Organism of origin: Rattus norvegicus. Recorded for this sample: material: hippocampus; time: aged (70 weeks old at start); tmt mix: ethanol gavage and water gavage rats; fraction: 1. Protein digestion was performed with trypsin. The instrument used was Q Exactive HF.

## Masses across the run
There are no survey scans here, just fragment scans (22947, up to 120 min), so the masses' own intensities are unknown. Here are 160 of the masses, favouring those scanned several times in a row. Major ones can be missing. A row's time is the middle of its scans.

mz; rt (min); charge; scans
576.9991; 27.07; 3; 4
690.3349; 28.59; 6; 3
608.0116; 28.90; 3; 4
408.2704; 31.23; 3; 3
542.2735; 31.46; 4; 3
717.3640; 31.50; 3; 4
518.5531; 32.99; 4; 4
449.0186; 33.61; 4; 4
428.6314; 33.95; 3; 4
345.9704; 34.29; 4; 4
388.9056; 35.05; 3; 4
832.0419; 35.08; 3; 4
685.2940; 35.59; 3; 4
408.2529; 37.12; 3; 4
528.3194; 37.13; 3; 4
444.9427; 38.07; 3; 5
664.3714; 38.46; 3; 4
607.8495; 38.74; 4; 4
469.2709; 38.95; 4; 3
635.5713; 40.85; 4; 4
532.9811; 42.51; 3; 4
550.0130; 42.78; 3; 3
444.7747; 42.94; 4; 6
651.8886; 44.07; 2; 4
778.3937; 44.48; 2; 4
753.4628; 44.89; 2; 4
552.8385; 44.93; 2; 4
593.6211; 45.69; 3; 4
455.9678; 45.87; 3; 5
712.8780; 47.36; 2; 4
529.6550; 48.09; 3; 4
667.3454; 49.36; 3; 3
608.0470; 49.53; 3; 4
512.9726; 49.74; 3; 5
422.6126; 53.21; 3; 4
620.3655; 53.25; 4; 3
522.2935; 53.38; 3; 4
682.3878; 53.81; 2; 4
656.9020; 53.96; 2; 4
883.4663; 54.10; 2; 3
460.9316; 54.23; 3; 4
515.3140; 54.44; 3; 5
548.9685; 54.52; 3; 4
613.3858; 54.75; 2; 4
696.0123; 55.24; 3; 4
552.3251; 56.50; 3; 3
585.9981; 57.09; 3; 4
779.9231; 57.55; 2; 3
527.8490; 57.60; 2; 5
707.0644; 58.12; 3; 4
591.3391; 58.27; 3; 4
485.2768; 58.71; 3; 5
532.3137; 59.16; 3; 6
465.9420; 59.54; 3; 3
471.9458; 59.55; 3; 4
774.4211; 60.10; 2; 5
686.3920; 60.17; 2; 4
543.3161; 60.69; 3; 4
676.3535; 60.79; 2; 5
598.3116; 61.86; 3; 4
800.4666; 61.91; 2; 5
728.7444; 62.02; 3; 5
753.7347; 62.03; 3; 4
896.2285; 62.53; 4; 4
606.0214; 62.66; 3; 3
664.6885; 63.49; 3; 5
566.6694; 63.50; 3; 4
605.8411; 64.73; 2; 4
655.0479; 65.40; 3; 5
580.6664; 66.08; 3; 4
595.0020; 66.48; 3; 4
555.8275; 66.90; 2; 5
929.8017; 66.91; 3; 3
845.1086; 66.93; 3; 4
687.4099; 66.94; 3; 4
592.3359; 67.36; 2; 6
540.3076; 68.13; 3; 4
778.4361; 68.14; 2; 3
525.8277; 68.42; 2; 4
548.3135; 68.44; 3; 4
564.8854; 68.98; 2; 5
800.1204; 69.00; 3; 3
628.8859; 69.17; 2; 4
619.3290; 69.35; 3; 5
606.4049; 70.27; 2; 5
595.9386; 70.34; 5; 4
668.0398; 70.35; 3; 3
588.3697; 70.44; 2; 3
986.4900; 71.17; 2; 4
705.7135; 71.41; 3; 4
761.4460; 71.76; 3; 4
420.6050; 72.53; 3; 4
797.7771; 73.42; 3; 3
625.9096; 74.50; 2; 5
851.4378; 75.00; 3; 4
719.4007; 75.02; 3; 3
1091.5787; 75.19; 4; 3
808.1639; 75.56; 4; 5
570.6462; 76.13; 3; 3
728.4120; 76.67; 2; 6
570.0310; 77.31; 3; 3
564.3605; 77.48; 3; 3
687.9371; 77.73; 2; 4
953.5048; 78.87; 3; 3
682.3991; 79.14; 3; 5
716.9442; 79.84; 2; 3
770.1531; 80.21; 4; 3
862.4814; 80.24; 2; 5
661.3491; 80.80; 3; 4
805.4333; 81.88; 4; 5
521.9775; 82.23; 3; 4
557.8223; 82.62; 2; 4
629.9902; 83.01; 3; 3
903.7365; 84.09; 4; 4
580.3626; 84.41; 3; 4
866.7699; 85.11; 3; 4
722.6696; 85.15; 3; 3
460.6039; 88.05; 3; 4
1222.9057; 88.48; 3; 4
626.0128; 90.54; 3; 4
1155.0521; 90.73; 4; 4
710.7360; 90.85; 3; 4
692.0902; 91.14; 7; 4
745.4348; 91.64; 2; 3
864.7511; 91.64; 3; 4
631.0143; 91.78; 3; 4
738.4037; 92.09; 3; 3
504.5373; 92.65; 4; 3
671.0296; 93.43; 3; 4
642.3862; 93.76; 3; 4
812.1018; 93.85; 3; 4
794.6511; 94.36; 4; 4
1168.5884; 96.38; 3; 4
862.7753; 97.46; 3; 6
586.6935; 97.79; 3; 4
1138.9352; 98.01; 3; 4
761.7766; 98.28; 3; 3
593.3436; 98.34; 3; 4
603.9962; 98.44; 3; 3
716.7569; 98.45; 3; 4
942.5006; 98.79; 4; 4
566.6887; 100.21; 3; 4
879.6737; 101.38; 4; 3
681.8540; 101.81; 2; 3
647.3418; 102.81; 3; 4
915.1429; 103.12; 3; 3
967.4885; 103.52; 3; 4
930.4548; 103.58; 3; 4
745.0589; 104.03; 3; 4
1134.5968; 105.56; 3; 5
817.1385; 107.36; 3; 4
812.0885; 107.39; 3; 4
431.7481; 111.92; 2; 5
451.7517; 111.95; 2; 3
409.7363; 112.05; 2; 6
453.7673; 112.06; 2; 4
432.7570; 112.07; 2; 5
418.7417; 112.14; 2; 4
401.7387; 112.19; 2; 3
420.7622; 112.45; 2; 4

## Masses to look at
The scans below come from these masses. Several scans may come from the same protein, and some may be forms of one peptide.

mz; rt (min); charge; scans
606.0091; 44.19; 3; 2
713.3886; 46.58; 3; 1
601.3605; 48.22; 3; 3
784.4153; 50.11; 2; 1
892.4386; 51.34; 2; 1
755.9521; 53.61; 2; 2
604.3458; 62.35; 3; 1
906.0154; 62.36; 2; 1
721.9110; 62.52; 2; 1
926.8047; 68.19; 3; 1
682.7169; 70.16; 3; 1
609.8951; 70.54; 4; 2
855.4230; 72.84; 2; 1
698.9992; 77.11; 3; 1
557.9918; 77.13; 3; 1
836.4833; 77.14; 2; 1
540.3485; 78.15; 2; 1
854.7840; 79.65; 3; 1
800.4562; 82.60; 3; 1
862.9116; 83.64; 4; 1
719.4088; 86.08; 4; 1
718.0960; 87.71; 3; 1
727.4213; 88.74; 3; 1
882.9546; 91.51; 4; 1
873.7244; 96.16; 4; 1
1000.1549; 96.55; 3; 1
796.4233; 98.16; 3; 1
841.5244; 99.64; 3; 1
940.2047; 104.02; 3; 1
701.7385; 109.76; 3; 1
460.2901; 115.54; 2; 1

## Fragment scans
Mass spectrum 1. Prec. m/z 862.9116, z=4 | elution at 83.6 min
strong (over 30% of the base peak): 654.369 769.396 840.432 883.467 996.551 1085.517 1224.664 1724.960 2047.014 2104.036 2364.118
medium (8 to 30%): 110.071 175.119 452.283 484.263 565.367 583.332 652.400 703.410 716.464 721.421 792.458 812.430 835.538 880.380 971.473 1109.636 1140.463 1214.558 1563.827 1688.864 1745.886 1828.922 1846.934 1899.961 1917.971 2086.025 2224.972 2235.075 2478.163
Top candidate: (tmtpro)-FLSC(cam)ALIDPTHEGTAEGMENMADAVTHAR - 0.99
Source protein: Golgi brefeldin A resistant guanine nucleotide exchange factor 1 (Gbf1, F1M8X9)
Ion assignments: 110.071 is immonium H; 175.119 is y1; 452.283 is b1; 484.263 is y4; 565.367 is b2; 583.332 is y5; 652.400 is b3; 654.369 is y6; 769.396 is y7; 812.430 is b4; 840.432 is y8; 883.467 is b5; 971.473 is y9; 996.551 is b6; 1085.517 is y10; 1109.636 is b7; 1214.558 is y11; 1224.664 is b8; 1688.864 is b12; 1745.886 is b13; 1828.922 is b14-H2O; 1846.934 is b14; 1899.961 is b15-H2O; 1917.971 is b15; 2047.014 is b16; 2086.025 is b17-H2O; 2104.036 is b17; 2224.972 is y21; 2235.075 is b18; 2364.118 is b19; 2478.163 is b20

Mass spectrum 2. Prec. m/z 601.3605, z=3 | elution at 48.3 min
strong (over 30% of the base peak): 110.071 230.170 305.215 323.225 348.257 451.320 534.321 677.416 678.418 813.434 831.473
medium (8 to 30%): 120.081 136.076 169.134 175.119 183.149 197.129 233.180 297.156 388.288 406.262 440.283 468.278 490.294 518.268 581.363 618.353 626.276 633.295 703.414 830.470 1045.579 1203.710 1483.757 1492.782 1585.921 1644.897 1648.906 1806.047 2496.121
Top candidate: (tmtpro)-TQPAQPVVPEK(tmtpro) - 0.99
Source protein: WASH complex subunit 2 (Washc2, Q80X08)
Ion assignments: 297.156 is int(QPA); 305.215 is intact tag; 406.262 is b1; 451.320 is y1; 534.321 is b2; 677.416 is y3; 830.470 is b5

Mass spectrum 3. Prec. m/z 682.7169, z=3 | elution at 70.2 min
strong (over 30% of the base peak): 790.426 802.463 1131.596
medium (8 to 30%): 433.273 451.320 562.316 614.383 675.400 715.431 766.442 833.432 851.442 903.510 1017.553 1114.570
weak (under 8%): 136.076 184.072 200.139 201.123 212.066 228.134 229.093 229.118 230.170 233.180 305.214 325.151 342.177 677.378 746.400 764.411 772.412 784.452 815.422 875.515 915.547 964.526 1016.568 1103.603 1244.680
Top candidate: (tmtpro)-QELDINNISTYK(tmtpro) - 0.99
Source protein: Calbindin (Calb1, P07171)
Ion assignments: 136.076 is immonium Y; 200.139 is int(IN-CO); 201.123 is int(IS); 228.134 is int(IN); 229.093 is int(NN); 229.118 is int(LD); 305.214 is intact tag; 342.177 is int(INN); 433.273 is b1; 451.320 is y1; 562.316 is b2; 614.383 is y2; 675.400 is b3; 715.431 is y3; 772.412 is b4-H2O; 784.452 is y4-H2O; 790.426 is b4; 802.463 is y4; 875.515 is a5; 903.510 is b5; 915.547 is y5; 1017.553 is b6; 1103.603 is a7; 1114.570 is b7-NH3; 1131.596 is b7; 1244.680 is b8

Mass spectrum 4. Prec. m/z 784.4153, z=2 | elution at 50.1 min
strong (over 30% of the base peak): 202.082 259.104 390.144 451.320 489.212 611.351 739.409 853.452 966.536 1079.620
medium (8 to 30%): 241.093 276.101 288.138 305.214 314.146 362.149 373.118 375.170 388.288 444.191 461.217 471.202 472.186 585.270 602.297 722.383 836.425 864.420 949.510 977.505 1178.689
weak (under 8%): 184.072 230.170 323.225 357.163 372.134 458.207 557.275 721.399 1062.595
Top candidate: NSGMVILNQC(cam)K(tmtpro) - 0.99
Source protein: Copine 4 (Cpne4, A0ABK0LVU1)
Ion assignments: 184.072 is b2-H2O; 202.082 is b2; 241.093 is b3-H2O; 259.104 is b3; 276.101 is int(SGM); 288.138 is int(GMV); 305.214 is intact tag; 362.149 is a4; 372.134 is b4-H2O; 373.118 is b4-NH3; 375.170 is int(SGMV); 390.144 is b4; 451.320 is y1; 461.217 is a5; 471.202 is b5-H2O; 472.186 is b5-NH3; 489.212 is b5; 585.270 is b6-NH3; 602.297 is b6; 611.351 is y2; 721.399 is y3-H2O; 722.383 is y3-NH3; 739.409 is y3; 836.425 is y4-NH3; 853.452 is y4; 949.510 is y5-NH3; 966.536 is y5; 1062.595 is y6-NH3; 1079.620 is y6; 1178.689 is y7

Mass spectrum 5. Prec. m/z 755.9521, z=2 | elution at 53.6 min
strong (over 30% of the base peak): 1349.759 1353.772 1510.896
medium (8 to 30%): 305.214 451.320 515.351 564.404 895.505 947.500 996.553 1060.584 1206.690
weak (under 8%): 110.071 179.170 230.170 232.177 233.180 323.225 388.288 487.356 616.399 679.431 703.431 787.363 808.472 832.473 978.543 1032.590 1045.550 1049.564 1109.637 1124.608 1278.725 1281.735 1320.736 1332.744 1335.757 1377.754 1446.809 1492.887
Top candidate: (tmtpro)-PITSEDIK(tmtpro) - 0.99
Source protein: ATP-dependent 6-phosphofructokinase, muscle type (Pfkm, P47858)
Ion assignments: 305.214 is intact tag; 451.320 is y1; 487.356 is a2; 515.351 is b2; 564.404 is y2; 616.399 is b3; 679.431 is y3; 703.431 is b4; 808.472 is y4; 832.473 is b5; 895.505 is y5; 947.500 is b6; 978.543 is y6-H2O; 996.553 is y6; 1032.590 is a7; 1060.584 is b7; 1109.637 is y7; 1510.896 is prec

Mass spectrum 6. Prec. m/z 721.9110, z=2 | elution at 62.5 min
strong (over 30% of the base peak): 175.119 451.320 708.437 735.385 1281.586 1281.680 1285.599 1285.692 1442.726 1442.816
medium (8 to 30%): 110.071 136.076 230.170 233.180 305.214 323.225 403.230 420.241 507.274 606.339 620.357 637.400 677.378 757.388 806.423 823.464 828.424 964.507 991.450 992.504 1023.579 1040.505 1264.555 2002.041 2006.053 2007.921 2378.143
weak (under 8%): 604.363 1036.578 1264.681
Top candidate: (tmtpro)-DSLDAWK(tmtpro) - 0.99
Source protein: DnaJ heat shock protein family (Hsp40) member C13 (Dnajc13, A0A8I6AFJ7)
Ion assignments: 305.214 is intact tag; 403.230 is y4-H2O^2; 420.241 is b1; 451.320 is y1; 507.274 is b2; 620.357 is b3; 637.400 is y2; 708.437 is y3; 735.385 is b4; 806.423 is b5; 823.464 is y4; 964.507 is a6; 992.504 is b6; 1023.579 is y6; 1442.816 is prec

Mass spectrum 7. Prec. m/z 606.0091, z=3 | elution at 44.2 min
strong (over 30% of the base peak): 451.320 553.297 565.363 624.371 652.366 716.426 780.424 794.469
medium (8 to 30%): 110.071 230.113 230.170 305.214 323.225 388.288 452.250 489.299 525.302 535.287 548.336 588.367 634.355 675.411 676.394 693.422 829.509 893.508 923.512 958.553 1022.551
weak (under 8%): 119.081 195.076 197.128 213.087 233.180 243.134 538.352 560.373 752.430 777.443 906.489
Top candidate: (tmtpro)-M(ox)TVQLETQNK(tmtpro) - 0.99
Source protein: Biliverdin reductase A (Blvra, P46844)
Ion assignments: 230.113 is int(TQ); 243.134 is int(LE); 305.214 is intact tag; 451.320 is y1; 452.250 is b1; 489.299 is b2-CH4SO; 525.302 is a2; 535.287 is b2-H2O; 548.336 is y2-NH3; 553.297 is b2; 565.363 is y2; 588.367 is b3-CH4SO; 624.371 is a3; 634.355 is b3-H2O; 652.366 is b3; 675.411 is y3-H2O; 676.394 is y3-NH3; 693.422 is y3; 716.426 is b4-CH4SO; 752.430 is a4; 777.443 is y4-NH3; 780.424 is b4; 794.469 is y4; 829.509 is b5-CH4SO; 893.508 is b5; 906.489 is y5-NH3; 923.512 is y5; 958.553 is b6-CH4SO; 1022.551 is b6

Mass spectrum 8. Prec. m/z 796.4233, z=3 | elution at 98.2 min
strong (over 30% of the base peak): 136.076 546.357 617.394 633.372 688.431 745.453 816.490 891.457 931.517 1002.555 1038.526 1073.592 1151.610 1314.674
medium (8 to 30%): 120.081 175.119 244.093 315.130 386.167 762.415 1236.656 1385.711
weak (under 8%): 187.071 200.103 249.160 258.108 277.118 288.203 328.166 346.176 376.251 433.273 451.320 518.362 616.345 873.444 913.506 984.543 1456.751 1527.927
Top candidate: (tmtpro)-AGLAAGADAAYIFEEPFTIR - 0.99
Source protein: ATP-dependent 6-phosphofructokinase, muscle type (Pfkm, P47858)
Ion assignments: 120.081 is immonium F; 136.076 is immonium Y; 175.119 is y1; 187.071 is int(AD); 200.103 is int(AAG); 244.093 is int(GAD); 258.108 is int(ADA); 277.118 is int(FE); 288.203 is y2; 315.130 is int(AGAD); 328.166 is int(PFT-H2O); 346.176 is int(PFT); 376.251 is b1; 433.273 is b2; 518.362 is a3; 546.357 is b3; 616.345 is y5-NH3; 617.394 is b4; 633.372 is y5; 688.431 is b5; 745.453 is b6; 762.415 is y6; 816.490 is b7; 873.444 is y7-H2O; 891.457 is y7; 913.506 is b8-H2O; 931.517 is b8; 984.543 is b9-H2O; 1002.555 is b9; 1038.526 is y8; 1073.592 is b10; 1151.610 is y9; 1236.656 is b11; 1314.674 is y10; 1385.711 is y11; 1456.751 is y12

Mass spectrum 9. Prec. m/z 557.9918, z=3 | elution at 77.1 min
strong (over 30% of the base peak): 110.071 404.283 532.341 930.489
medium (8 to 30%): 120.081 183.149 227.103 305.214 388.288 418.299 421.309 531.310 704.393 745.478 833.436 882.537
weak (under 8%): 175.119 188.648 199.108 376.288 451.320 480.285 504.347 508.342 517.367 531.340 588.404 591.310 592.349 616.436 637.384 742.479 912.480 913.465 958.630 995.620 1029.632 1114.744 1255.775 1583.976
Top candidate: (tmtpro)-VQPIPELSELSR - 0.99
Source protein: Unconventional myosin-XVIIIa (Myo18a, D3ZFD0)
Ion assignments: 175.119 is y1; 199.108 is int(PE-CO); 227.103 is int(PE); 305.214 is intact tag; 376.288 is a1; 404.283 is b1; 504.347 is a2; 532.341 is b2; 591.310 is y5; 704.393 is y6; 742.479 is b4; 833.436 is y7; 912.480 is y8-H2O; 913.465 is y8-NH3; 930.489 is y8

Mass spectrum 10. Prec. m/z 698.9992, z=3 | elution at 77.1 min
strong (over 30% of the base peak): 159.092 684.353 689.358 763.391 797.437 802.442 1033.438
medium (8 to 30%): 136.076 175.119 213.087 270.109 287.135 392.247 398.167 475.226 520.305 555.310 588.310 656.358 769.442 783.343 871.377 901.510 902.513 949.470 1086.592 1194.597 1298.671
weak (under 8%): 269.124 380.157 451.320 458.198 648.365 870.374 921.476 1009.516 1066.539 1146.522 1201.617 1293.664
Top candidate: (tmtpro)-SGAQDWIYSGSYWDR - 0.99
Source protein: Oxysterol-binding protein-related protein 1 (Osbpl1a, Q8K4M9)
Ion assignments: 136.076 is immonium Y; 159.092 is immonium W; 175.119 is y1; 392.247 is b1; 520.305 is b3; 648.365 is b4; 763.391 is b5; 783.343 is y6; 870.374 is y7; 921.476 is a6; 949.470 is b6; 1033.438 is y8; 1146.522 is y9

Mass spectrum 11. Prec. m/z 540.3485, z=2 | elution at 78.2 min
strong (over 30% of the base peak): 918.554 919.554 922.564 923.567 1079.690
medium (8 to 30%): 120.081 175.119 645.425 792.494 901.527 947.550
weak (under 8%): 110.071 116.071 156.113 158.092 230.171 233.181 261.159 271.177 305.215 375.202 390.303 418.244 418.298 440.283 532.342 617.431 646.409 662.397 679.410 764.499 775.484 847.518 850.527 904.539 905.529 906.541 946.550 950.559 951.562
Top candidate: (tmtpro)-LGGLFLR - 0.60; or (tmtpro)-IGGLFIR - 0.40
These differ only by I and L, which have the same mass.
Source protein: Vacuolar protein sorting 13 homolog D (Vps13d, A0A8I6GHP9)
Ion assignments, assuming the first: 120.081 is immonium F; 158.092 is y1-NH3; 175.119 is y1; 271.177 is y2-NH3; 305.215 is intact tag; 390.303 is a1; 418.244 is y3-NH3; 418.298 is b1; 532.342 is b3; 617.431 is a4; 645.425 is b4; 662.397 is y6; 764.499 is a5; 792.494 is b5; 1079.690 is prec

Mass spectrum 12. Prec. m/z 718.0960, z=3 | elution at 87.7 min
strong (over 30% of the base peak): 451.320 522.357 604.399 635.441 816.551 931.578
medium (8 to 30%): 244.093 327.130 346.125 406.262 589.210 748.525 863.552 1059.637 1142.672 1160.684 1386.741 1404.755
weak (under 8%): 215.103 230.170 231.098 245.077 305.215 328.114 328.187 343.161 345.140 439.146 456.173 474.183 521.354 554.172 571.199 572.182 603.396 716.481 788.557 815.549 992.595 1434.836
Top candidate: (tmtpro)-TVVLVDQTEDILAK(tmtpro) - 0.99
Source protein: Hydroxyacyl-coenzyme A dehydrogenase, mitochondrial (Hadh, Q9WVK7)
Ion assignments: 215.103 is int(VD); 231.098 is int(TE); 244.093 is int(DQ); 245.077 is int(ED); 305.215 is intact tag; 327.130 is int(DQT-H2O); 328.114 is int(TED-H2O); 328.187 is int(LVD); 343.161 is int(VDQ); 345.140 is int(DQT); 346.125 is int(TED); 406.262 is b1; 451.320 is y1; 474.183 is int(DQTE); 522.357 is y2; 604.399 is b3; 635.441 is y3; 748.525 is y4; 788.557 is a5; 816.551 is b5; 863.552 is y5; 931.578 is b6; 992.595 is y6; 1059.637 is b7; 1142.672 is b8-H2O; 1160.684 is b8; 1386.741 is b10-H2O; 1404.755 is b10

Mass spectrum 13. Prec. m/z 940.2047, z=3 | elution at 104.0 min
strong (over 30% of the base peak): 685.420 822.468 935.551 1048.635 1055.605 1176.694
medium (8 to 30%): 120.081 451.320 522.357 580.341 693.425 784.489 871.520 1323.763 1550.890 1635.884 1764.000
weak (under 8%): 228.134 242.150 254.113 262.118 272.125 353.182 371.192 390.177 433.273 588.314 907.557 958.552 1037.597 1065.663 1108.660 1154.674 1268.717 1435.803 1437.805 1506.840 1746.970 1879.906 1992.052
Top candidate: (tmtpro)-QFLELLQFNINVPSSVYAK(tmtpro) - 0.99
Source protein: Similar to 5730405I09Rik protein (Predicted), isoform CRA_b (RGD1565969_predicted, A6KPN3)
Ion assignments: 120.081 is immonium F; 228.134 is int(NI); 242.150 is int(LQ); 254.113 is int(PSS-H2O); 262.118 is int(FN); 272.125 is int(PSS); 371.192 is int(VPSS); 390.177 is int(QFN); 433.273 is b1; 451.320 is y1; 522.357 is y2; 580.341 is b2; 685.420 is y3; 693.425 is b3; 784.489 is y4; 822.468 is b4; 871.520 is y5; 907.557 is a5; 935.551 is b5; 958.552 is y6; 1037.597 is y7-H2O; 1048.635 is b6; 1055.605 is y7; 1154.674 is y8; 1176.694 is b7; 1268.717 is y9; 1323.763 is b8; 1437.805 is b9; 1550.890 is b10; 1746.970 is b12-NH3; 1764.000 is b12

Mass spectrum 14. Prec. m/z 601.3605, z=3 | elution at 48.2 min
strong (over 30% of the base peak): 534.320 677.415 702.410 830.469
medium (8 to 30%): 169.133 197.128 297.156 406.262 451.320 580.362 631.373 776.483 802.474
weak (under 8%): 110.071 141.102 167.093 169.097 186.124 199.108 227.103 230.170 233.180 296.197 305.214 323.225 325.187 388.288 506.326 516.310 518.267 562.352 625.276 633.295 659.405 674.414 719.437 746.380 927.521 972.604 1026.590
The same precursor as scan 2 and at about the same time. Recurring here: that scan's b1, b2, b5, y1 and y3.
Top candidate: (tmtpro)-TQPAQPVVPEK(tmtpro) - 0.99
Source protein: WASH complex subunit 2 (Washc2, Q80X08)
Ion assignments: 141.102 is int(PA-CO); 169.097 is int(PA); 169.133 is int(PV-CO); 197.128 is int(PV); 199.108 is int(PE-CO); 227.103 is int(PE); 296.197 is int(PVV); 297.156 is int(QPA); 305.214 is intact tag; 325.187 is int(QPV); 406.262 is b1; 451.320 is y1; 506.326 is a2; 516.310 is b2-H2O; 534.320 is b2; 562.352 is y2-H2O; 580.362 is y2; 631.373 is b3; 659.405 is y3-H2O; 674.414 is a4; 677.415 is y3; 702.410 is b4; 776.483 is y4; 802.474 is a5; 830.469 is b5; 927.521 is b6; 972.604 is y6; 1026.590 is b7

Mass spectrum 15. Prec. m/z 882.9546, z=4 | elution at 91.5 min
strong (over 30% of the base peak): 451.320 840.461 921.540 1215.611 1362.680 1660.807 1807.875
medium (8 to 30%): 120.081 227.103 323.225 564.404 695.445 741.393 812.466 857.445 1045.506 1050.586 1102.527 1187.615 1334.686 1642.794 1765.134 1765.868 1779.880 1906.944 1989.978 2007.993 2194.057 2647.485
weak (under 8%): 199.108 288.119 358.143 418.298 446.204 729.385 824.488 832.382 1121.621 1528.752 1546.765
Top candidate: (tmtpro)-GETHQGMGLFPSNFVTADLTAEPEMIK(tmtpro) - 0.99
Source protein: RCG55706 (Stam, A0A0G2K9W6)
Ion assignments: 120.081 is immonium F; 199.108 is int(EP-CO); 227.103 is int(EP); 288.119 is int(TAD); 358.143 is int(PEM); 446.204 is int(FPSN); 451.320 is y1; 564.404 is y2; 695.445 is y3; 729.385 is b4; 824.488 is y4; 857.445 is b5; 921.540 is y5; 1045.506 is b7; 1050.586 is y6; 1102.527 is b8; 1121.621 is y7; 1187.615 is a9; 1215.611 is b9; 1334.686 is a10; 1362.680 is b10; 1528.752 is b12-H2O; 1546.765 is b12; 1642.794 is b13-H2O; 1660.807 is b13; 1779.880 is a14; 1807.875 is b14; 1906.944 is b15; 1989.978 is b16-H2O; 2007.993 is b16; 2194.057 is b18

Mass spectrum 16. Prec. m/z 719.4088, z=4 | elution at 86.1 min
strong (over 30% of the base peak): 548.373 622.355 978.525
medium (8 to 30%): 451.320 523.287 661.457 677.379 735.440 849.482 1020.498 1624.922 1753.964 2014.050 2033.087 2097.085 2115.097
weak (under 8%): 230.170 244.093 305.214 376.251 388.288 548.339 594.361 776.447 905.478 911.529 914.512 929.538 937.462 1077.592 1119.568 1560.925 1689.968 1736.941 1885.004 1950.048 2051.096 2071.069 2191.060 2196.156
Top candidate: (tmtpro)-AM(ox)VLNEVDK(tmtpro)EMETVIPK(tmtpro) - 0.99
Source protein: Oxysterol-binding protein-related protein 1 (Osbpl1a, Q8K4M9)
Ion assignments: 244.093 is int(NE); 305.214 is intact tag; 376.251 is b1; 451.320 is y1; 523.287 is b2; 548.339 is int(DK(tmtpro)); 548.373 is y2; 594.361 is a3; 622.355 is b3; 661.457 is y3; 677.379 is int(DK(tmtpro)E); 735.440 is b4; 776.447 is int(EVDK(tmtpro)); 849.482 is b5; 978.525 is b6; 1077.592 is b7; 1560.925 is b9-CH4SO; 1624.922 is b9; 1689.968 is b10-CH4SO; 1736.941 is b10-NH3; 1753.964 is b10; 1885.004 is b11; 1950.048 is b12-CH4SO; 2014.050 is b12; 2051.096 is b13-CH4SO; 2097.085 is b13-H2O; 2115.097 is b13; 2196.156 is b14-H2O

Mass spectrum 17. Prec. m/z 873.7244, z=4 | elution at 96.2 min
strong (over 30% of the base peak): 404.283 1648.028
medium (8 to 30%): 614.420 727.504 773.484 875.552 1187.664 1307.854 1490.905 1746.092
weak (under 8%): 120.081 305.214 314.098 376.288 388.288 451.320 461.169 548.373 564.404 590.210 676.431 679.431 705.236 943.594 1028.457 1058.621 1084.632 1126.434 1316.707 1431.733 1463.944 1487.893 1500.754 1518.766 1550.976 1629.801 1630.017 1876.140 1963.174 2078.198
Top candidate: (tmtpro)-VPLLFS(ph)DEEDSEVPSGVK(tmtpro)PVDLK(tmtpro) - 0.98
Source protein: WASH complex subunit 2 (Washc2, Q80X08)
Ion assignments: 120.081 is immonium F; 305.214 is intact tag; 376.288 is a1; 404.283 is b1; 451.320 is y1; 564.404 is y2; 614.420 is b3; 676.431 is int(SGVK(tmtpro)); 679.431 is y3; 727.504 is b4; 773.484 is int(PSGVK(tmtpro)); 875.552 is y5; 943.594 is b6-H3PO4; 1058.621 is b7-H3PO4; 1187.664 is b8-H3PO4; 1307.854 is y6; 1316.707 is b9-H3PO4; 1431.733 is b10-H3PO4; 1463.944 is y8; 1518.766 is b11-H3PO4; 1550.976 is y9; 1630.017 is y10-H2O; 1648.028 is y10; 1876.140 is y12; 1963.174 is y13; 2078.198 is y14

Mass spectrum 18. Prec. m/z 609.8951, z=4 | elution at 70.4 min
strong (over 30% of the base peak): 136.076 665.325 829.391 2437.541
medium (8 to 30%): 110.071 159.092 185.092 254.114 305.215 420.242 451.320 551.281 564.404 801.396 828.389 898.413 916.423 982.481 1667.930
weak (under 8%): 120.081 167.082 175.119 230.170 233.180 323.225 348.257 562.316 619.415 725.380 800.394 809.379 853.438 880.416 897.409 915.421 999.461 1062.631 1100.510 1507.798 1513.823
Top candidate: unassigned

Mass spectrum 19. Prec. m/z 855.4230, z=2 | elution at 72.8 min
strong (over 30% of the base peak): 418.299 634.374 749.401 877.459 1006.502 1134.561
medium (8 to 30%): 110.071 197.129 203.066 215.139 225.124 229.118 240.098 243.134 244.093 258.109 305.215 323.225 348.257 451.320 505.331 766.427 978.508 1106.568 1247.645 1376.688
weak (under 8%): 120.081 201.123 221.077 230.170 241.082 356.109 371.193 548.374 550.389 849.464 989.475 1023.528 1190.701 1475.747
Top candidate: (tmtpro)-LSEDQEQLELDS - 0.99
Source protein: Vacuolar protein sorting 13 homolog D (Vps13d, A0A8I6GHP9)
Ion assignments: 201.123 is int(LD-CO); 203.066 is y2-H2O; 215.139 is int(LE-CO); 221.077 is y2; 225.124 is int(LE-H2O); 229.118 is int(LD); 240.098 is int(QE-H2O); 243.134 is int(LE); 244.093 is int(DQ); 258.109 is int(QE); 305.215 is intact tag; 371.193 is int(EQL); 418.299 is b1; 505.331 is b2; 634.374 is b3; 749.401 is b4; 849.464 is a5; 877.459 is b5; 978.508 is a6; 989.475 is b6-NH3; 1006.502 is b6; 1106.568 is a7; 1134.561 is b7; 1247.645 is b8; 1376.688 is b9

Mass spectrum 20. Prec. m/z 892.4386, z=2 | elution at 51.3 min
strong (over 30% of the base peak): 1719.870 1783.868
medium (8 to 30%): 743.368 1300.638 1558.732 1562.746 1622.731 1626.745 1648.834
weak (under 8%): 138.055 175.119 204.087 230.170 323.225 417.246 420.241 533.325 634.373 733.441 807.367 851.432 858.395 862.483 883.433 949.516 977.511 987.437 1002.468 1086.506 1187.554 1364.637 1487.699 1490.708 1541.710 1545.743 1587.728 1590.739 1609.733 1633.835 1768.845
Top candidate: (tmtpro)-DITVEDM(ox)NELER - 0.90
Source protein: Similar to 5730405I09Rik protein (Predicted), isoform CRA_b (RGD1565969_predicted, A6KPN3)
Ion assignments: 175.119 is y1; 417.246 is y3; 420.241 is b1; 533.325 is b2; 634.373 is b3; 733.441 is b4; 743.368 is y6-CH4SO; 807.367 is y6; 858.395 is y7-CH4SO; 862.483 is b5; 883.433 is prec-H2O^2; 949.516 is a6; 977.511 is b6; 987.437 is y8-CH4SO; 1086.506 is y9-CH4SO; 1187.554 is y10-CH4SO; 1300.638 is y11-CH4SO; 1364.637 is y11; 1783.868 is prec

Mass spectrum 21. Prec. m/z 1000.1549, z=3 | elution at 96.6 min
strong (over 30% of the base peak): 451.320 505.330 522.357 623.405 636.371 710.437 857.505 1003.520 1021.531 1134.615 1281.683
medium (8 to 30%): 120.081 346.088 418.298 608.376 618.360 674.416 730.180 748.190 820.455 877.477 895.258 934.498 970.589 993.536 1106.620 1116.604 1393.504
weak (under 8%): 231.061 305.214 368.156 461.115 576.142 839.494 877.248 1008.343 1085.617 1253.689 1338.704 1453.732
Top candidate: (tmtpro)-LSMPSGGSLFGDDDDDDLFSTAK(tmtpro) - 0.99
Source protein: WASH complex subunit 2 (Washc2, Q80X08)
Ion assignments: 120.081 is immonium F; 231.061 is int(DD); 305.214 is intact tag; 346.088 is int(DDD); 418.298 is b1; 451.320 is y1; 461.115 is int(DDDD); 505.330 is b2; 522.357 is y2; 608.376 is a3; 618.360 is b3-H2O; 623.405 is y3; 636.371 is b3; 710.437 is y4; 820.455 is b5; 839.494 is y5-H2O; 857.505 is y5; 877.477 is b6; 934.498 is b7; 970.589 is y6; 993.536 is a8; 1003.520 is b8-H2O; 1021.531 is b8; 1085.617 is y7; 1106.620 is a9; 1116.604 is b9-H2O; 1134.615 is b9; 1253.689 is a10; 1281.683 is b10; 1338.704 is b11; 1453.732 is b12

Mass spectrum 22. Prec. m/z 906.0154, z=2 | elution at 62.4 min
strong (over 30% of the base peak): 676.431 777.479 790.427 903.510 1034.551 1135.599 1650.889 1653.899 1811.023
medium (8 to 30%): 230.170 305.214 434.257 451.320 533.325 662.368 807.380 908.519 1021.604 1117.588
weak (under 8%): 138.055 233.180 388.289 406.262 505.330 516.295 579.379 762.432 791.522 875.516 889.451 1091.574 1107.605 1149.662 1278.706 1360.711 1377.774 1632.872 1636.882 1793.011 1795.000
Top candidate: (tmtpro)-EVEQLMTPQK(tmtpro) - 0.99
Source protein: Fatty-acid amide hydrolase 1 (Faah, P97612)
Ion assignments: 305.214 is intact tag; 406.262 is a1; 434.257 is b1; 451.320 is y1; 505.330 is a2; 533.325 is b2; 579.379 is y2; 662.368 is b3; 676.431 is y3; 762.432 is a4; 777.479 is y4; 790.427 is b4; 875.516 is a5; 903.510 is b5; 908.519 is y5; 1021.604 is y6; 1034.551 is b6; 1107.605 is a7; 1117.588 is b7-H2O; 1135.599 is b7; 1149.662 is y7; 1278.706 is y8; 1360.711 is b9; 1377.774 is y9; 1811.023 is prec

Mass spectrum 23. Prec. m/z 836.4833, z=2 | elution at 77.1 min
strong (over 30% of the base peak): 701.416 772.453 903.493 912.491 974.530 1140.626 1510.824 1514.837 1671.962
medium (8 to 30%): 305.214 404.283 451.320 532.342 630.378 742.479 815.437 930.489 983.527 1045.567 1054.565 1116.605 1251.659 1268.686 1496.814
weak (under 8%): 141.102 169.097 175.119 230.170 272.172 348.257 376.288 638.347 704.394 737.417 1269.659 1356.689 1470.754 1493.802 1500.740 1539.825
Same neutral mass as scan 9, at another charge and at about the same time. The peaks in common include that scan's b1, b2, b4, y1, y6 and y8.
Top candidate: (tmtpro)-VQPIPELSELSR - 0.90
Source protein: Unconventional myosin-XVIIIa (Myo18a, D3ZFD0)
Ion assignments: 175.119 is y1; 305.214 is intact tag; 376.288 is a1; 404.283 is b1; 532.342 is b2; 704.394 is y6; 742.479 is b4; 930.489 is y8; 1140.626 is y10; 1251.659 is y11-NH3; 1268.686 is y11; 1671.962 is prec

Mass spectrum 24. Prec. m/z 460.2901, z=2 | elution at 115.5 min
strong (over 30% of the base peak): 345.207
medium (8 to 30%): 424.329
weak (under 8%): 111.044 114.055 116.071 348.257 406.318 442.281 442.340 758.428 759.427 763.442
Top candidate: no confident match

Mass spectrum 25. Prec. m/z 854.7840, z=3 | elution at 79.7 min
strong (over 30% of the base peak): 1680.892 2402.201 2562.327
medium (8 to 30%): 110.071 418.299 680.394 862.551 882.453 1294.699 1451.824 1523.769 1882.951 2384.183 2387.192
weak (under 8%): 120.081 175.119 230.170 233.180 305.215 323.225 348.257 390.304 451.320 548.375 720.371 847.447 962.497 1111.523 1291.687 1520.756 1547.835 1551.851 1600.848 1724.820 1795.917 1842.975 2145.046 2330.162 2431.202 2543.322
Top candidate: (tmtpro)-LFDSN(deam)NDGK(tmtpro)LELTEMAR - 0.99
Source protein: Calbindin (Calb1, P07171)
Ion assignments: 120.081 is immonium F; 175.119 is y1; 305.215 is intact tag; 390.304 is a1; 418.299 is b1; 680.394 is b3; 720.371 is y6; 882.453 is b5; 962.497 is y8; 1111.523 is b7; 1451.824 is y10; 1600.848 is b9; 1680.892 is y12; 1795.917 is y13; 1842.975 is b11; 1882.951 is y14; 2145.046 is y16; 2562.327 is prec

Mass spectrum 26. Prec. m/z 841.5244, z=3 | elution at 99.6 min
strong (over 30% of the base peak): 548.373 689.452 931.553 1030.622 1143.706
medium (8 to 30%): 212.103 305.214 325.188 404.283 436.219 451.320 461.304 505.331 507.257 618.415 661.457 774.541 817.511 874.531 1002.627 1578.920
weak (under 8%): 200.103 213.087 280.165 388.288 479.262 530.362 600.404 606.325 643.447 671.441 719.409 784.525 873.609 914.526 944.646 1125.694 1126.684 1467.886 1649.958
Top candidate: (tmtpro)-VTIAQGGVLPNIQ(-nh3)AVLLPK(tmtpro) - 0.70; or (tmtpro)-VTIAQGGVLPN(-nh3)IQAVLLPK(tmtpro) - 0.20
The fragments leave the site open.
Source protein: Histone H2A type 2-A (H2ac18, P0CC09) (or a close relative)
Ion assignments, assuming the first: 200.103 is int(AQ); 212.103 is int(PN); 305.214 is intact tag; 325.188 is int(LPN); 404.283 is b1; 436.219 is int(PNIQ(-nh3)); 451.320 is y1; 505.331 is b2; 507.257 is int(PNIQ(-nh3)A); 530.362 is y2-H2O; 548.373 is y2; 600.404 is b3-H2O; 606.325 is int(PNIQ(-nh3)AV); 618.415 is b3; 643.447 is y3-H2O; 661.457 is y3; 671.441 is b4-H2O; 689.452 is b4; 774.541 is y4; 817.511 is b5; 873.609 is y5; 874.531 is b6; 914.526 is b7-NH3; 931.553 is b7; 944.646 is y6; 1002.627 is a8; 1030.622 is b8; 1125.694 is b9-H2O; 1126.684 is b9-NH3; 1143.706 is b9; 1467.886 is b12; 1578.920 is b13; 1649.958 is b14

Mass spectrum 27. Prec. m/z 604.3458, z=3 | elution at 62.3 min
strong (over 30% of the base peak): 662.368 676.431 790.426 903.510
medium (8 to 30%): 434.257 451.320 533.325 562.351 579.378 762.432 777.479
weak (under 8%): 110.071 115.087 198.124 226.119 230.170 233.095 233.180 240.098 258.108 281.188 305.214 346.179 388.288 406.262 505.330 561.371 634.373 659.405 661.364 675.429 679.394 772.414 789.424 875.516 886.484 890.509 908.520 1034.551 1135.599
The same neutral mass as scan 22, at another charge and at about the same time. The peaks in common include that scan's b5, b6, b7, y1, y2, y3, y4 and y5.
Top candidate: (tmtpro)-EVEQLMTPQK(tmtpro) - 0.99
Source protein: Fatty-acid amide hydrolase 1 (Faah, P97612)
Ion assignments: 198.124 is int(PQ-CO); 226.119 is int(PQ); 233.095 is int(MT); 240.098 is int(EQ-H2O); 258.108 is int(EQ); 305.214 is intact tag; 346.179 is int(LMT); 406.262 is a1; 434.257 is b1; 451.320 is y1; 505.330 is a2; 533.325 is b2; 561.371 is y2-H2O; 562.351 is y2-NH3; 579.378 is y2; 634.373 is a3; 659.405 is y3-NH3; 662.368 is b3; 676.431 is y3; 762.432 is a4; 772.414 is b4-H2O; 777.479 is y4; 790.426 is b4; 875.516 is a5; 886.484 is b5-NH3; 890.509 is y5-H2O; 903.510 is b5; 908.520 is y5; 1034.551 is b6; 1135.599 is b7

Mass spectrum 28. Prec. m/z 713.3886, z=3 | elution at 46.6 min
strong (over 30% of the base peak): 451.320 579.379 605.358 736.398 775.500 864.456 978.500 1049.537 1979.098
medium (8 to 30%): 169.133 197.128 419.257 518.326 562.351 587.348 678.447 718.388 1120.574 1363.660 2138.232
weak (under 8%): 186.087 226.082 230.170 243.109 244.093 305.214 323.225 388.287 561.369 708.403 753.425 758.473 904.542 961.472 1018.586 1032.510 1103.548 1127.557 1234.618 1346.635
Top candidate: (tmtpro)-NVSMQNAANEPVQK(tmtpro) - 0.99
Source protein: Vacuolar protein sorting 13 homolog D (Vps13d, A0A8I6GHP9)
Ion assignments: 169.133 is int(PV-CO); 186.087 is int(NA); 197.128 is int(PV); 226.082 is int(NE-H2O); 243.109 is int(QN); 244.093 is int(NE); 305.214 is intact tag; 419.257 is b1; 451.320 is y1; 518.326 is b2; 561.369 is y2-H2O; 562.351 is y2-NH3; 579.379 is y2; 587.348 is b3-H2O; 605.358 is b3; 678.447 is y3; 708.403 is a4; 718.388 is b4-H2O; 736.398 is b4; 758.473 is y4-NH3; 775.500 is y4; 864.456 is b5; 904.542 is y5; 961.472 is b6-NH3; 978.500 is b6; 1018.586 is y6; 1032.510 is b7-NH3; 1049.537 is b7; 1103.548 is b8-NH3; 1120.574 is b8; 1234.618 is b9; 1346.635 is b10-NH3; 1363.660 is b10

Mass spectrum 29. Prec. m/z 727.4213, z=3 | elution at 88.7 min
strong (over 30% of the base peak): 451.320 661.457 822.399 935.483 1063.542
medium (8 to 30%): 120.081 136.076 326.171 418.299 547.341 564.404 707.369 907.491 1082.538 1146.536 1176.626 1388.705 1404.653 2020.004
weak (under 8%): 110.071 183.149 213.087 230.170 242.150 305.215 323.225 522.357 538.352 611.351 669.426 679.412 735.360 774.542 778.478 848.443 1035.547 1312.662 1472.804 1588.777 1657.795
Top candidate: (tmtpro)-IEC(cam)DIQLETIPLK(tmtpro) - 0.99
Source protein: Vacuolar protein sorting 13 homolog D (Vps13d, A0A8I6GHP9)
Ion assignments: 242.150 is int(IQ); 305.215 is intact tag; 418.299 is b1; 451.320 is y1; 547.341 is b2; 564.404 is y2; 661.457 is y3; 707.369 is b3; 774.542 is y4; 822.399 is b4; 907.491 is a5; 935.483 is b5; 1035.547 is a6; 1063.542 is b6; 1176.626 is b7; 1388.705 is b9-H2O

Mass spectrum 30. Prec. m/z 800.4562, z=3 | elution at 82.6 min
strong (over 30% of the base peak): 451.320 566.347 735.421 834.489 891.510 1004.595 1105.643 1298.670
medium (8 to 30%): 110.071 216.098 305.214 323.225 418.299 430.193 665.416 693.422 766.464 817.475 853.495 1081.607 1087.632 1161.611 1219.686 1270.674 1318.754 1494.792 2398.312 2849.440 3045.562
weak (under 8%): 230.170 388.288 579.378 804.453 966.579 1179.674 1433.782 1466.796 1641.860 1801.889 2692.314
Top candidate: (tmtpro)-ISTEVGITNVDLSTVDK(tmtpro) - 0.99
Source protein: Dolichyl-diphosphooligosaccharide--protein glycosyltransferase subunit 2 (Rpn2, P25235)
Ion assignments: 216.098 is int(TN); 305.214 is intact tag; 418.299 is b1; 430.193 is int(TNVD); 451.320 is y1; 566.347 is y2; 665.416 is y3; 735.421 is b4; 766.464 is y4; 834.489 is b5; 853.495 is y5; 891.510 is b6; 966.579 is y6; 1004.595 is b7; 1081.607 is y7; 1087.632 is b8-H2O; 1105.643 is b8; 1219.686 is b9; 1318.754 is b10; 1433.782 is b11

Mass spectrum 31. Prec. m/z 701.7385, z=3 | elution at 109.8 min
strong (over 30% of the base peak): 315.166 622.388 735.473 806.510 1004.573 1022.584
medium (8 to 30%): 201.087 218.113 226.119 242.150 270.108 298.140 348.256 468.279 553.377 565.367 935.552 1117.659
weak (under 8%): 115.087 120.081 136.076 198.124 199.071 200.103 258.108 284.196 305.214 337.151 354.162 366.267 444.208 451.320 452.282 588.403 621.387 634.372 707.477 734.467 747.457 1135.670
Top candidate: (tmtpro)-FLQLESLQELM(ox)K(tmtpro) - 0.99
Source protein: Golgi brefeldin A resistant guanine nucleotide exchange factor 1 (Gbf1, F1M8X9)
Ion assignments: 120.081 is immonium F; 305.214 is intact tag; 451.320 is y1; 452.282 is b1; 565.367 is b2; 806.510 is b4; 935.552 is b5; 1004.573 is b6-H2O; 1022.584 is b6; 1117.659 is b7-H2O; 1135.670 is b7

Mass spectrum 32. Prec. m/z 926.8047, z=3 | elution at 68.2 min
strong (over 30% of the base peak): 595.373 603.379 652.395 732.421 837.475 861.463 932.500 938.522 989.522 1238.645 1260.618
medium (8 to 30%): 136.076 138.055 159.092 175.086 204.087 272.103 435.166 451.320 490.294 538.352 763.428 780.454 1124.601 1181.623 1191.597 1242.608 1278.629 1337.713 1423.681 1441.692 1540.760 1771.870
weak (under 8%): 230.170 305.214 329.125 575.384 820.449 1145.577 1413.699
Top candidate: (tmtpro)-GQIEEAGW(ox)SYVGGWTGQGGSK(tmtpro) - 0.90
Source protein: ATP-dependent 6-phosphofructokinase, muscle type (Pfkm, P47858)
Ion assignments: 136.076 is immonium Y; 159.092 is immonium W; 305.214 is intact tag; 451.320 is y1; 490.294 is b2; 538.352 is y2; 575.384 is a3; 595.373 is y3; 603.379 is b3; 652.395 is y4; 732.421 is b4; 763.428 is y5-NH3; 780.454 is y5; 820.449 is y6-NH3; 837.475 is y6; 861.463 is b5; 932.500 is b6; 938.522 is y7; 989.522 is b7; 1124.601 is y8; 1181.623 is y9; 1191.597 is b8; 1238.645 is y10; 1260.618 is b9-H2O; 1278.629 is b9; 1337.713 is y11; 1413.699 is a10; 1423.681 is b10-H2O; 1441.692 is b10; 1540.760 is b11; 1771.870 is y14-H2O

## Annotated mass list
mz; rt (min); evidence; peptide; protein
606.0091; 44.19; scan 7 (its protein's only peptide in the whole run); (tmtpro)-M(ox)TVQLETQNK(tmtpro); Blvra (rests on one peptide)
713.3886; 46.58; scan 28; (tmtpro)-NVSMQNAANEPVQK(tmtpro); Vps13d
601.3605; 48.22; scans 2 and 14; (tmtpro)-TQPAQPVVPEK(tmtpro); Washc2
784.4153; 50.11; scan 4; NSGMVILNQC(cam)K(tmtpro); Cpne4
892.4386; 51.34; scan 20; (tmtpro)-DITVEDM(ox)NELER; Similar to 5730405I09Rik protein (Predicted), isoform CRA_b (A6KPN3)
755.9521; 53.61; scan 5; (tmtpro)-PITSEDIK(tmtpro); Pfkm
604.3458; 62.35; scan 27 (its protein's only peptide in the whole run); (tmtpro)-EVEQLMTPQK(tmtpro); Faah (rests on one peptide)
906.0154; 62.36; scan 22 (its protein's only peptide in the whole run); (tmtpro)-EVEQLMTPQK(tmtpro); Faah (rests on one peptide)
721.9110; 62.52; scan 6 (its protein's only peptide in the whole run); (tmtpro)-DSLDAWK(tmtpro); Dnajc13 (rests on one peptide)
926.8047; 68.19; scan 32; (tmtpro)-GQIEEAGW(ox)SYVGGWTGQGGSK(tmtpro); Pfkm
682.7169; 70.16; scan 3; (tmtpro)-QELDINNISTYK(tmtpro); Calb1
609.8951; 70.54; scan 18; unassigned; -
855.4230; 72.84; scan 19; (tmtpro)-LSEDQEQLELDS; Vps13d
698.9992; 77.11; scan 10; (tmtpro)-SGAQDWIYSGSYWDR; Osbpl1a
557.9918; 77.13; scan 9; (tmtpro)-VQPIPELSELSR; Myo18a
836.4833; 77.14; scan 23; (tmtpro)-VQPIPELSELSR; Myo18a
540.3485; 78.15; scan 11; (tmtpro)-LGGLFLR (I or L uncertain); Vps13d
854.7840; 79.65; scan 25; (tmtpro)-LFDSN(deam)NDGK(tmtpro)LELTEMAR; Calb1
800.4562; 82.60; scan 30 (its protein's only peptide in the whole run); (tmtpro)-ISTEVGITNVDLSTVDK(tmtpro); Rpn2 (rests on one peptide)
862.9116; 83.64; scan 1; (tmtpro)-FLSC(cam)ALIDPTHEGTAEGMENMADAVTHAR; Gbf1
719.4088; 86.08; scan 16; (tmtpro)-AM(ox)VLNEVDK(tmtpro)EMETVIPK(tmtpro); Osbpl1a
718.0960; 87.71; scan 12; (tmtpro)-TVVLVDQTEDILAK(tmtpro); Hadh
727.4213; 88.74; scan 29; (tmtpro)-IEC(cam)DIQLETIPLK(tmtpro); Vps13d
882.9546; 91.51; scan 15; (tmtpro)-GETHQGMGLFPSNFVTADLTAEPEMIK(tmtpro); Stam
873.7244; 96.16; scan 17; (tmtpro)-VPLLFS(ph)DEEDSEVPSGVK(tmtpro)PVDLK(tmtpro); Washc2
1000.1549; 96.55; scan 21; (tmtpro)-LSMPSGGSLFGDDDDDDLFSTAK(tmtpro); Washc2
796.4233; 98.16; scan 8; (tmtpro)-AGLAAGADAAYIFEEPFTIR; Pfkm
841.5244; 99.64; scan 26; (tmtpro)-VTIAQGGVLPNIQ(-nh3)AVLLPK(tmtpro) (site uncertain); H2ac18 (or a close relative)
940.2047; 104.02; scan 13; (tmtpro)-QFLELLQFNINVPSSVYAK(tmtpro); Similar to 5730405I09Rik protein (Predicted), isoform CRA_b (A6KPN3)
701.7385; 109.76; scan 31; (tmtpro)-FLQLESLQELM(ox)K(tmtpro); Gbf1
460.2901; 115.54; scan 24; unassigned; -

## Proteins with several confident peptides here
- Scans 1 and 31: 2 peptides of Golgi brefeldin A resistant guanine nucleotide exchange factor 1 (Gbf1, F1M8X9). These scans cover residues 92-120 and 1126-1137 of its 1862 residues.
- Scans 2, 14, 17 and 21: 3 peptides of WASH complex subunit 2 (Washc2, Q80X08). These scans cover residues 715-737 and 863-896 of its 1328 residues.
- Scans 3 and 25: 2 peptides of Calbindin (Calb1, P07171). These scans cover residues 153-169 and 224-235 of its 261 residues.
- Scans 5, 8 and 32: 3 peptides of ATP-dependent 6-phosphofructokinase, muscle type (Pfkm, P47858). These scans cover residues 273-280, 446-466 and 584-603 of its 780 residues.
- Scans 10 and 16: 2 peptides of Oxysterol-binding protein-related protein 1 (Osbpl1a, Q8K4M9). These scans cover residues 853-869 and 927-941 of its 950 residues.
- Scans 11, 19, 28 and 29: 4 peptides of Vacuolar protein sorting 13 homolog D (Vps13d, A0A8I6GHP9). These scans cover residues 179-192, 266-278, 553-559 and 4379-4390 of its 4390 residues.
- Scans 13 and 20: 2 peptides of Similar to 5730405I09Rik protein (Predicted), isoform CRA_b (RGD1565969_predicted, A6KPN3). These scans cover residues 189-219 of its 360 residues.